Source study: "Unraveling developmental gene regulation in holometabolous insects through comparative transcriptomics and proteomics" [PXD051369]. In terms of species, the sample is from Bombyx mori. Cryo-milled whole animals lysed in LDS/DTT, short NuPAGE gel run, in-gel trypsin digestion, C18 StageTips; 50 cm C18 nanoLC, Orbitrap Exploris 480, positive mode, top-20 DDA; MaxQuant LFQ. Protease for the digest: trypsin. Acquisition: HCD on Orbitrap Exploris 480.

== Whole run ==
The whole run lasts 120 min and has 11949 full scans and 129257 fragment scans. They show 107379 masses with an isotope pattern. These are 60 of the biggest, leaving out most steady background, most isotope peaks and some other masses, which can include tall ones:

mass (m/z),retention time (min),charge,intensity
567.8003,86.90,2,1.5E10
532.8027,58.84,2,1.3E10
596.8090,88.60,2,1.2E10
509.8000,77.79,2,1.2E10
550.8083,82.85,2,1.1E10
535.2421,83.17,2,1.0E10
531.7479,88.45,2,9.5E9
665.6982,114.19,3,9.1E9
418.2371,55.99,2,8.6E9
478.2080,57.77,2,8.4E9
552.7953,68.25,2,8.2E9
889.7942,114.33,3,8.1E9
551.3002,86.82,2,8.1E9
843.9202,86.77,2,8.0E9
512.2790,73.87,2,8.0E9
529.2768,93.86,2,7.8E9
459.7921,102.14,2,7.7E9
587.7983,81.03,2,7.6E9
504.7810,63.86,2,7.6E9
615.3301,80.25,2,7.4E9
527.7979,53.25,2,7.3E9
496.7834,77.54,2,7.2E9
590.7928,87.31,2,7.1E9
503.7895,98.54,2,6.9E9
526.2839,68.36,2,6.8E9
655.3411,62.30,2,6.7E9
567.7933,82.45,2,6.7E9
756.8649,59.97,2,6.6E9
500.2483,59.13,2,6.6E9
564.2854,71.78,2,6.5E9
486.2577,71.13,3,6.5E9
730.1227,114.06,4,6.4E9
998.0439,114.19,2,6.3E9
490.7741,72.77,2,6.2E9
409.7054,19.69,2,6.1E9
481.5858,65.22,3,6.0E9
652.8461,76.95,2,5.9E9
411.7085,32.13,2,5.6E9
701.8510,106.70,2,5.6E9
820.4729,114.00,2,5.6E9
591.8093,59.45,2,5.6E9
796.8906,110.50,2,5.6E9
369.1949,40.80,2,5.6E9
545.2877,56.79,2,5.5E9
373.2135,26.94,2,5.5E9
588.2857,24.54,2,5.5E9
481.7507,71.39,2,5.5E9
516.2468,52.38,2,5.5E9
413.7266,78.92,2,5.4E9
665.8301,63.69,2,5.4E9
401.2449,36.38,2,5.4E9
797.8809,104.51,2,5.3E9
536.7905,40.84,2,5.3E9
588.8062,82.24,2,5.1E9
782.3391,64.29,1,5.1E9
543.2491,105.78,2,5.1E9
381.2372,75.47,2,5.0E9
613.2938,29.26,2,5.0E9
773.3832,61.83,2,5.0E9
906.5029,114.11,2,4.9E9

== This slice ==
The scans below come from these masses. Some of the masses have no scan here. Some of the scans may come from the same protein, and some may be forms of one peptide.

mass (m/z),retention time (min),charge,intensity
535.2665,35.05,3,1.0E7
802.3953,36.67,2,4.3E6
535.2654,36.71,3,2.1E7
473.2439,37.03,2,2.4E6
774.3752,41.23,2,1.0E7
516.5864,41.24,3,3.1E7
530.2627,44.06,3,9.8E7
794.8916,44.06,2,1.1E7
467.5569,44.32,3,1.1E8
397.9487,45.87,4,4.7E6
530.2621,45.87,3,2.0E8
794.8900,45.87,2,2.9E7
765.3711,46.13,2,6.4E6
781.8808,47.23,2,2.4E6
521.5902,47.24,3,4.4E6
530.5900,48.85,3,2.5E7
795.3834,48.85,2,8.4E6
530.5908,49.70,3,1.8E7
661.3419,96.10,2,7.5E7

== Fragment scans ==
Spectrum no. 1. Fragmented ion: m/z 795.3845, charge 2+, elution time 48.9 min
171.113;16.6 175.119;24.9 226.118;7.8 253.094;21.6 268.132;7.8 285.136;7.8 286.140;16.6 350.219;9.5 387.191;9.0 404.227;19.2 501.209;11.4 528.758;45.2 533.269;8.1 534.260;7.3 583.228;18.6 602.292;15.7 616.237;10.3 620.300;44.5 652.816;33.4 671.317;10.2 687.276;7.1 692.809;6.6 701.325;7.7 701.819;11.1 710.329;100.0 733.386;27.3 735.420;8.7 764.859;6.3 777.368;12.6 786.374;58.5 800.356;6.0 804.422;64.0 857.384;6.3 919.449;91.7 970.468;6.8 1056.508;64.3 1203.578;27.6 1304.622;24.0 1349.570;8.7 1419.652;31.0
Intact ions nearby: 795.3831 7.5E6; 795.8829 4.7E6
Fragment matches:
175.12 y1
253.09 internal-HD
285.14 internal-FH
404.23 y3
501.21 internal-TFHD
528.76 y9^2+
533.27 y4
602.29 y10^2+
620.30 y5
652.82 y11^2+
701.33 y12-NH3^2+
733.39 y6
804.42 y7
857.38 b7
919.45 y8
970.47 b8
1056.51 y9
1203.58 y10
1304.62 y11
Likeliest peptide: (carb)-KNTFHDAISETQR
Estimated probability: 85%

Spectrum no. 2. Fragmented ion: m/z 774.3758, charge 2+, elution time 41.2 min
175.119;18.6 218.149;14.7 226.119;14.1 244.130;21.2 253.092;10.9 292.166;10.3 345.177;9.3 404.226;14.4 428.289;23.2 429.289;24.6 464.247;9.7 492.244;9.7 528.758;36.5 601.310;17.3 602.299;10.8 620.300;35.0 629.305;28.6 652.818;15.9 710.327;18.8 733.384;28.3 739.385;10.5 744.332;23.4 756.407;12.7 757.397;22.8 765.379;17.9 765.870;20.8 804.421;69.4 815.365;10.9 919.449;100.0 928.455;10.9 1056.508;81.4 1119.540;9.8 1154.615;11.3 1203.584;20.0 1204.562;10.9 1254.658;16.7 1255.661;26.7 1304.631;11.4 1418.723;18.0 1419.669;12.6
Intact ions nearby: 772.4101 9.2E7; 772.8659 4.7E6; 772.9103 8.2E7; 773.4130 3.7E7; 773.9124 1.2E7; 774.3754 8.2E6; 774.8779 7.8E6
Relative to scan 1, the neutral mass is about 42.02 Da lighter. Shared peaks include scan 1's y6, y7, y8, y9, y9^2+, y10, y11 and y11^2+. Shifted by that mass: scan 1's b7 to 815.37, b8 to 928.46.
Fragment matches:
175.12 y1
226.12 b2-H2O
244.13 b2
253.09 internal-HD
345.18 b3
404.23 y3
492.24 b4
528.76 y9^2+
601.31 a5
620.30 y5
629.31 b5
652.82 y11^2+
710.33 y12^2+
733.38 y6
744.33 b6
765.38 parent-H2O^2+
765.87 parent-NH3^2+
804.42 y7
815.37 b7
919.45 y8
928.46 b8
1056.51 y9
1203.58 y10
1304.63 y11
Likeliest peptide: KN(deam)TFHDAISETQR
Estimated probability: 99%

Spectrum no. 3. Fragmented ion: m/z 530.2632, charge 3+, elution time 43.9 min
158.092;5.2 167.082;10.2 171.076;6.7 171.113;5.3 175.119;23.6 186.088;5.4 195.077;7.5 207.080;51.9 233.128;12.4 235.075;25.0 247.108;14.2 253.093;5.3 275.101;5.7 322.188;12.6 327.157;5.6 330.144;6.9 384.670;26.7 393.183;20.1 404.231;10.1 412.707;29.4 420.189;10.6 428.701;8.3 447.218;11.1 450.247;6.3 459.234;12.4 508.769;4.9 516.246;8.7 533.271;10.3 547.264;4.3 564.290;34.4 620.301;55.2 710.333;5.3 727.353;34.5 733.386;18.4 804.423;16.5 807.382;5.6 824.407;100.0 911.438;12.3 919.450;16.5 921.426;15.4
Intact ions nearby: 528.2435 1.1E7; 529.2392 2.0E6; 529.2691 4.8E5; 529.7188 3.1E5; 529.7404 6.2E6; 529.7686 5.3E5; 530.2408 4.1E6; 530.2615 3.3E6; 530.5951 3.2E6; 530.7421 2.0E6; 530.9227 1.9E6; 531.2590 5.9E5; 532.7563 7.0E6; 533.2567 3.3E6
Relative to scan 1, the neutral mass is about 0.99 Da lighter. Shared peaks include that scan's y1, y3, y5, y6, y7 and y8.
Fragment matches:
158.09 y1-NH3
171.11 b1
175.12 y1
327.16 b5-NH3^2+
384.67 b6-NH3^2+
393.18 b6^2+
404.23 y3
420.19 b7-NH3^2+
428.70 b7^2+
516.25 b4-NH3
533.27 b4
620.30 y5
733.39 y6
804.42 y7
919.45 y8
Likeliest peptide: (ac)-KNTFHDAISETQR
Estimated probability: 85%

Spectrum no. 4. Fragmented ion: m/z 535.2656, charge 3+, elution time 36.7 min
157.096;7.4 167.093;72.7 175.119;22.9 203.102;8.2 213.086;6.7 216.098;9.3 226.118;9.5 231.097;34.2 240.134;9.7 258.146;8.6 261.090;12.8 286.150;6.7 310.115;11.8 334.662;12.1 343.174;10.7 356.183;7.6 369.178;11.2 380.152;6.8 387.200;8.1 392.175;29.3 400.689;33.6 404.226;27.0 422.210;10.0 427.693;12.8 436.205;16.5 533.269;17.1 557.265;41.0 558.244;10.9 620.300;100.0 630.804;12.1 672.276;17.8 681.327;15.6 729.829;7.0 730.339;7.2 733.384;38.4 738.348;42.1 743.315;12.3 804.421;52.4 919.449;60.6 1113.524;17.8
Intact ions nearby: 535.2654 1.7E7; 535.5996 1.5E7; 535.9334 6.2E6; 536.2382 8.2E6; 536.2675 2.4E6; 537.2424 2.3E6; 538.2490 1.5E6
Relative to scan 1, the neutral mass is about 14.02 Da heavier. Recurring here: that scan's y1, y3, y4, y5, y6, y7 and y8.
Fragment matches:
175.12 y1
203.10 internal-ET-CO
213.09 internal-ET-H2O
216.10 internal-NT
226.12 b2-NH3
231.10 internal-ET
286.15 y2-NH3
310.12 internal-H(cam)D
334.66 b5-NH3^2+
343.17 b5^2+
387.20 y3-NH3
392.18 b6-NH3^2+
400.69 b6^2+
404.23 y3
427.69 b7-NH3^2+
436.21 b7^2+
533.27 y4
557.27 y9^2+
620.30 y5
630.80 y10^2+
681.33 y11^2+
729.83 y12-NH3^2+
733.38 y6
738.35 y12^2+
804.42 y7
919.45 y8
1113.52 y9
Likeliest peptide: KNTFH(cam)DAISETQR
Estimated probability: 90%

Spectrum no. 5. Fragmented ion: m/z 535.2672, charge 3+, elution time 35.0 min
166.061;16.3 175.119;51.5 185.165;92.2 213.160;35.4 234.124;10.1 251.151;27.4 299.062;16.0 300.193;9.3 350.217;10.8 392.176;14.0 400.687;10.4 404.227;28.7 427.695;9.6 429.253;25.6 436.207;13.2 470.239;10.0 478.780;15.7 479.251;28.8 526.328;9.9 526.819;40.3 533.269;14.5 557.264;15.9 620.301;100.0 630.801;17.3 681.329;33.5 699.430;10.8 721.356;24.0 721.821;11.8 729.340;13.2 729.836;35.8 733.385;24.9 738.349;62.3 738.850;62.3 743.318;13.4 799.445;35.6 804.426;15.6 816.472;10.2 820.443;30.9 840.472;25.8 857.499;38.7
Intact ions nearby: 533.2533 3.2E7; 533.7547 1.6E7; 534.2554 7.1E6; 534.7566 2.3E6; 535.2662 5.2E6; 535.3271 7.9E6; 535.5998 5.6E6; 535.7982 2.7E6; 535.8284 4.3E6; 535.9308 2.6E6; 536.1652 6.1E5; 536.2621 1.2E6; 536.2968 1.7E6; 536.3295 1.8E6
The same precursor as scan 4, but 2 min earlier. Recurring here: scan 4's y4, y5, y6, y7, y9^2+, y10^2+, y11^2+ and y12^2+.
Fragment matches:
175.12 y1
392.18 b6-NH3^2+
400.69 b6^2+
404.23 y3
427.70 b7-NH3^2+
436.21 b7^2+
533.27 y4
557.26 y9^2+
620.30 y5
630.80 y10^2+
681.33 y11^2+
729.34 y12-H2O^2+
729.84 y12-NH3^2+
733.39 y6
738.35 y12^2+
738.85 y12^2+ iso1
804.43 y7
Likeliest peptide: KNTFH(cam)DAISETQR
Estimated probability: 65%
Lower-ranked matches: KNTFHD(cam)AISETQR (confidence 10%)
Same sequence; the site is what is uncertain.

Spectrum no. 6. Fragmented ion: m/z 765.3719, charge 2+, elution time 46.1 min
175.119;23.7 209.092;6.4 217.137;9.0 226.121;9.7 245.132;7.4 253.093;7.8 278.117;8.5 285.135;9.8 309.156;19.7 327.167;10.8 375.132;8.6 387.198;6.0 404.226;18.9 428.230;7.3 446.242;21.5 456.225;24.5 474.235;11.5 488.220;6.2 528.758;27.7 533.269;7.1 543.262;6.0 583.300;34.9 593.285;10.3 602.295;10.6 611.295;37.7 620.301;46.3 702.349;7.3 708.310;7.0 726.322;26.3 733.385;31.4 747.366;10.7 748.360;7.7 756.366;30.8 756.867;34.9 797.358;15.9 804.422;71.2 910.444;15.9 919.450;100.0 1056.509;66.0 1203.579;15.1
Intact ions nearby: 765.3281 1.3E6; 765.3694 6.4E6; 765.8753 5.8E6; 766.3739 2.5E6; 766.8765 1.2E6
Relative to scan 4, this peptide measures about 74.05 Da lighter. Shared peaks include that scan's y1, y3, y4, y5, y6, y7 and y8.
Fragment matches:
175.12 y1
209.09 b2-NH3
226.12 b2
253.09 internal-HD
285.14 internal-FH
309.16 b3-H2O
327.17 b3
387.20 y3-NH3
404.23 y3
446.24 a4
456.23 b4-H2O
474.24 b4
528.76 y9^2+
533.27 y4
583.30 a5
593.29 b5-H2O
602.30 y10^2+
611.30 b5
620.30 y5
708.31 b6-H2O
726.32 b6
733.39 y6
756.37 parent-H2O^2+
756.87 parent-H2O^2+ iso1
797.36 b7
804.42 y7
910.44 b8
919.45 y8
1056.51 y9
1203.58 y10
Likeliest peptide: KN(-nh3)TFHDAISETQR
Estimated probability: 65%

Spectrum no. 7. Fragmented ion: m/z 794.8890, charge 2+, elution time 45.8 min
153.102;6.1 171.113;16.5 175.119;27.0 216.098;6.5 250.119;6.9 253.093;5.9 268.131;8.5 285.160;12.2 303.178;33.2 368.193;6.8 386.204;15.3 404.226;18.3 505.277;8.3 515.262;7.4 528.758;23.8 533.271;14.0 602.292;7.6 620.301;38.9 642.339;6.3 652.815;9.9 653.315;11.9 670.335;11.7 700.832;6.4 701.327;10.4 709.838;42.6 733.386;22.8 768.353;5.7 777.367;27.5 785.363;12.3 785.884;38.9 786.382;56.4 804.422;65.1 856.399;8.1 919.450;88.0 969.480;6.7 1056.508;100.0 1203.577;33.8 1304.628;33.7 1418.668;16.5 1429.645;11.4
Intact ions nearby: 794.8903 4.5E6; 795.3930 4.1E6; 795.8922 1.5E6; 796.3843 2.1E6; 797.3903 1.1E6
The same neutral mass as scan 3, in a different charge state, but 2 min later. Shared peaks include that scan's b1, b4, y1, y3, y5, y6, y7 and y8.
Fragment matches:
171.11 b1
175.12 y1
216.10 internal-NT
253.09 internal-HD
268.13 b2-NH3
303.18 y2
368.19 b3-H2O
386.20 b3
404.23 y3
505.28 a4
515.26 b4-H2O
528.76 b9^2+
533.27 b4
602.29 y10^2+
620.30 y5
642.34 a5
652.82 y11^2+
653.32 y11^2+ iso1
670.34 b5
700.83 y12-H2O^2+
701.33 y12-NH3^2+
709.84 y12^2+
733.39 y6
785.36 b6
785.88 parent-H2O^2+
786.38 parent-NH3^2+
804.42 y7
856.40 b7
919.45 y8
969.48 b8
1056.51 b9
1203.58 y10
1304.63 y11
1418.67 y12
Likeliest peptide: (ac)-KNTFHDAISETQR
Estimated probability: 90%

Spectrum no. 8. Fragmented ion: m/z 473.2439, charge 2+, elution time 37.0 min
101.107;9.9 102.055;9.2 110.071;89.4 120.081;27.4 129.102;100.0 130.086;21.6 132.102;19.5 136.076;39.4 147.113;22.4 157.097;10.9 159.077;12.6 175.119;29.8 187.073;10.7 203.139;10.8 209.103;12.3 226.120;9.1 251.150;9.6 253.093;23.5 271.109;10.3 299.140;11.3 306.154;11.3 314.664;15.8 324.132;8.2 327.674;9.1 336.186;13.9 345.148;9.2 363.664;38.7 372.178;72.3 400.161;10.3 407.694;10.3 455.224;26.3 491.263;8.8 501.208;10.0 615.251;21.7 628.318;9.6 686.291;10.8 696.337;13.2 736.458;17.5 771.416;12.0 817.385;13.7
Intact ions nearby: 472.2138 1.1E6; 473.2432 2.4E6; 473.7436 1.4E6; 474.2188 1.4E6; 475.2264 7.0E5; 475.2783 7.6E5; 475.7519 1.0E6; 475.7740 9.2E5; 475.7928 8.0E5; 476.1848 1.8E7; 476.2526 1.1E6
Fragment matches:
101.11 a1
110.07 immonium H
120.08 immonium F
132.10 y1
159.08 internal-DA-CO
187.07 internal-DA
203.14 y2
226.12 b2-NH3
253.09 internal-HD
306.15 b5-NH3^2+
314.66 b5^2+
324.13 internal-HDA
363.66 b6-NH3^2+
372.18 b6^2+
400.16 internal-FHD
407.69 b7^2+
455.22 y4
491.26 b4
501.21 internal-TFHD
628.32 b5
817.39 y7
Likeliest peptide: KNTFHDAI
Estimated probability: 98%

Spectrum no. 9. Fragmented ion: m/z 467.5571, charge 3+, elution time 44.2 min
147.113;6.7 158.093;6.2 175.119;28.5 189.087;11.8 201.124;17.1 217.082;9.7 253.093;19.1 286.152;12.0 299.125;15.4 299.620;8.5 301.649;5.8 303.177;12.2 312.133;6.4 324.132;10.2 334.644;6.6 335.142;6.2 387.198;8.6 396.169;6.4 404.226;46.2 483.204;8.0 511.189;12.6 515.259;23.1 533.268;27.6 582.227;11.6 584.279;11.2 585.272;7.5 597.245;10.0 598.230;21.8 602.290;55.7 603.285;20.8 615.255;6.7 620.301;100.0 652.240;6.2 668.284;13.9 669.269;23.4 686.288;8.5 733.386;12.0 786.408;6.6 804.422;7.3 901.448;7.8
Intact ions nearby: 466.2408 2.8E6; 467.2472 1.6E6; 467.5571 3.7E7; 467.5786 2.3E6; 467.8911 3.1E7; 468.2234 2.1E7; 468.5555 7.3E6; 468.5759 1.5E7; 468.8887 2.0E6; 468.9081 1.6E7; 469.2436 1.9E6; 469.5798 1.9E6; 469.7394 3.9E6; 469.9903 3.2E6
Fragment matches:
158.09 y1-NH3
175.12 y1
189.09 internal-SE-CO
201.12 internal-IS
217.08 internal-SE
286.15 y2-NH3
299.13 b5^2+
301.65 y5-H2O^2+
303.18 y2
334.64 b6^2+
387.20 y3-NH3
404.23 y3
483.20 b4-NH3
515.26 y4-H2O
533.27 y4
584.28 y10-H2O^2+
597.25 b5
602.29 y5-H2O
620.30 y5
668.28 b6
733.39 y6
786.41 y7-H2O
804.42 y7
901.45 y8
Likeliest peptide: NTFHD(-h2o)AISETQR
Estimated probability: 50%
Lower-ranked matches: NTFHDAIS(-h2o)ETQR (confidence 20%); NT(-h2o)FHDAISETQR (confidence 20%)
Same sequence; the site is what is uncertain.

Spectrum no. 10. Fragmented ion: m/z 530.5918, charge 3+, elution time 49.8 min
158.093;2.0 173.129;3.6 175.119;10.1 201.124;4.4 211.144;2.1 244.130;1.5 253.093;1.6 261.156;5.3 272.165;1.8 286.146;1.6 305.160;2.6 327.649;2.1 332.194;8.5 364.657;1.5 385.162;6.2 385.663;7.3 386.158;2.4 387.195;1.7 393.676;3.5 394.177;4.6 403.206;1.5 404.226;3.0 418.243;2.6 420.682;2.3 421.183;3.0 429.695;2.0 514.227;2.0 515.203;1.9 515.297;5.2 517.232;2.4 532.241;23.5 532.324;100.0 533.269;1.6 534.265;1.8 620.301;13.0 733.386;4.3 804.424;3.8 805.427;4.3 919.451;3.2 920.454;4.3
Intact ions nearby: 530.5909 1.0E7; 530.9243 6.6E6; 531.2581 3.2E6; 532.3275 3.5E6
The same neutral mass as scan 1, in a different charge state. Shared peaks include scan 1's y1, y3, y4, y5, y6, y7 and y8.
Fragment matches:
158.09 y1-NH3
175.12 y1
387.20 b3
404.23 y3
420.68 b7-NH3^2+
533.27 y4
534.27 b4
620.30 y5
733.39 y6
804.42 y7
919.45 y8
Likeliest peptide: (carb)-KNTFHDAISETQR
Estimated probability: 80%

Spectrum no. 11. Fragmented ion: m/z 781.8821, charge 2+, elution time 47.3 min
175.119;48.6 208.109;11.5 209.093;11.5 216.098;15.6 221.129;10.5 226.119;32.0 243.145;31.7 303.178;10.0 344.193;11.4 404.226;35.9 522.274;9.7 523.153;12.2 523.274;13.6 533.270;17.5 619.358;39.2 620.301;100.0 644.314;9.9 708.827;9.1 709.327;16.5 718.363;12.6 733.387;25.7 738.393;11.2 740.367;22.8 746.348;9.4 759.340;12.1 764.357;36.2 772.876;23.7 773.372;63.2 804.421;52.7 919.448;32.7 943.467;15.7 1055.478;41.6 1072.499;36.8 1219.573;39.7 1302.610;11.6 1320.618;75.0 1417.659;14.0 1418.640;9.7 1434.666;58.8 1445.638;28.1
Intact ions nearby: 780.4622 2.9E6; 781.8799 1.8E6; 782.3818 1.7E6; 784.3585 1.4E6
Compared with scan 4, the neutral mass is about 41.03 Da lighter. Shared peaks include scan 4's y1, y3, y4, y5, y6, y7 and y8. Shifted by that mass: that scan's y9 to 1072.50.
Fragment matches:
175.12 y1
216.10 internal-NT
226.12 b2-NH3
243.15 b2
303.18 y2
344.19 b3
404.23 y3
533.27 y4
620.30 y5
644.31 b5
708.83 y12-H2O^2+
709.33 y12-NH3^2+
733.39 y6
759.34 b6
772.88 parent-H2O^2+
773.37 parent-NH3^2+
804.42 y7
919.45 y8
943.47 b8
1055.48 y9-NH3
1072.50 y9
1219.57 y10
1302.61 y11-H2O
1320.62 y11
1434.67 y12
Likeliest peptide: KNTFH(ox)DAISETQR
Estimated probability: 90%

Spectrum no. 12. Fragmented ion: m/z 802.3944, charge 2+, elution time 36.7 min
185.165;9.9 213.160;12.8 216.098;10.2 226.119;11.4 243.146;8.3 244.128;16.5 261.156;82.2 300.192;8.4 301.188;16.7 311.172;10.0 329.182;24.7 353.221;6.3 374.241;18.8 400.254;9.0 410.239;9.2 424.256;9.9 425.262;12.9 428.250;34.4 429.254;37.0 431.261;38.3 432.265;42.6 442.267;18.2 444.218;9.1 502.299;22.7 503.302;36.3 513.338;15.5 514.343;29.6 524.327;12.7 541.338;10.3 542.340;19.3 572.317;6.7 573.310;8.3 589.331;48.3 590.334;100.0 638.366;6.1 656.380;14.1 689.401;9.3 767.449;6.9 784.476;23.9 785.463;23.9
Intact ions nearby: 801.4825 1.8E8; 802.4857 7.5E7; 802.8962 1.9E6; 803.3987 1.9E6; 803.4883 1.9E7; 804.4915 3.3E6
Fragment matches: none made
Likeliest peptide: no reliable match

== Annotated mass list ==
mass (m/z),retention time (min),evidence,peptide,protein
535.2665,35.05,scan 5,KNTFH(cam)DAISETQR (uncertain),"Egg-specific protein (Q17219), if the peptide is right"
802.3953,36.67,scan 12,unknown,-
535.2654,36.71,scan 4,KNTFH(cam)DAISETQR,Egg-specific protein (Q17219)
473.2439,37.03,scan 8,KNTFHDAI,Egg-specific protein (Q17219)
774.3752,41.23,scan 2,KN(deam)TFHDAISETQR,Egg-specific protein (Q17219)
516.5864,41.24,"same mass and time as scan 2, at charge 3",KN(deam)TFHDAISETQR,Egg-specific protein (Q17219)
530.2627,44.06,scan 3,(ac)-KNTFHDAISETQR,Egg-specific protein (Q17219)
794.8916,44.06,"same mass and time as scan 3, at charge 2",(ac)-KNTFHDAISETQR,Egg-specific protein (Q17219)
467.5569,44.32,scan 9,NTFHD(-h2o)AISETQR (site uncertain),Egg-specific protein (Q17219)
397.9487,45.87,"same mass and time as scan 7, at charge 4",(ac)-KNTFHDAISETQR,Egg-specific protein (Q17219)
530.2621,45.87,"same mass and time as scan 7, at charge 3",(ac)-KNTFHDAISETQR,Egg-specific protein (Q17219)
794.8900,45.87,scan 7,(ac)-KNTFHDAISETQR,Egg-specific protein (Q17219)
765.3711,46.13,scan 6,KN(-nh3)TFHDAISETQR (uncertain),"Egg-specific protein (Q17219), if the peptide is right"
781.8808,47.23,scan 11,KNTFH(ox)DAISETQR,Egg-specific protein (Q17219)
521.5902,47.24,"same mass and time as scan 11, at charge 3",KNTFH(ox)DAISETQR,Egg-specific protein (Q17219)
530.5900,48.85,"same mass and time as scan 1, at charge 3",(carb)-KNTFHDAISETQR,Egg-specific protein (Q17219)
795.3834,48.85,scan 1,(carb)-KNTFHDAISETQR,Egg-specific protein (Q17219)
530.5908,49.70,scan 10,(carb)-KNTFHDAISETQR (uncertain),"Egg-specific protein (Q17219), if the peptide is right"
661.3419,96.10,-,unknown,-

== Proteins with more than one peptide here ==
- Scans 1, 2, 3, 4, 7, 8, 9 and 11: 3 peptides of Egg-specific protein (693022, Q17219). These scans cover residues 170-182 of its 559 residues. Scans 5, 6 and 10 may belong here too.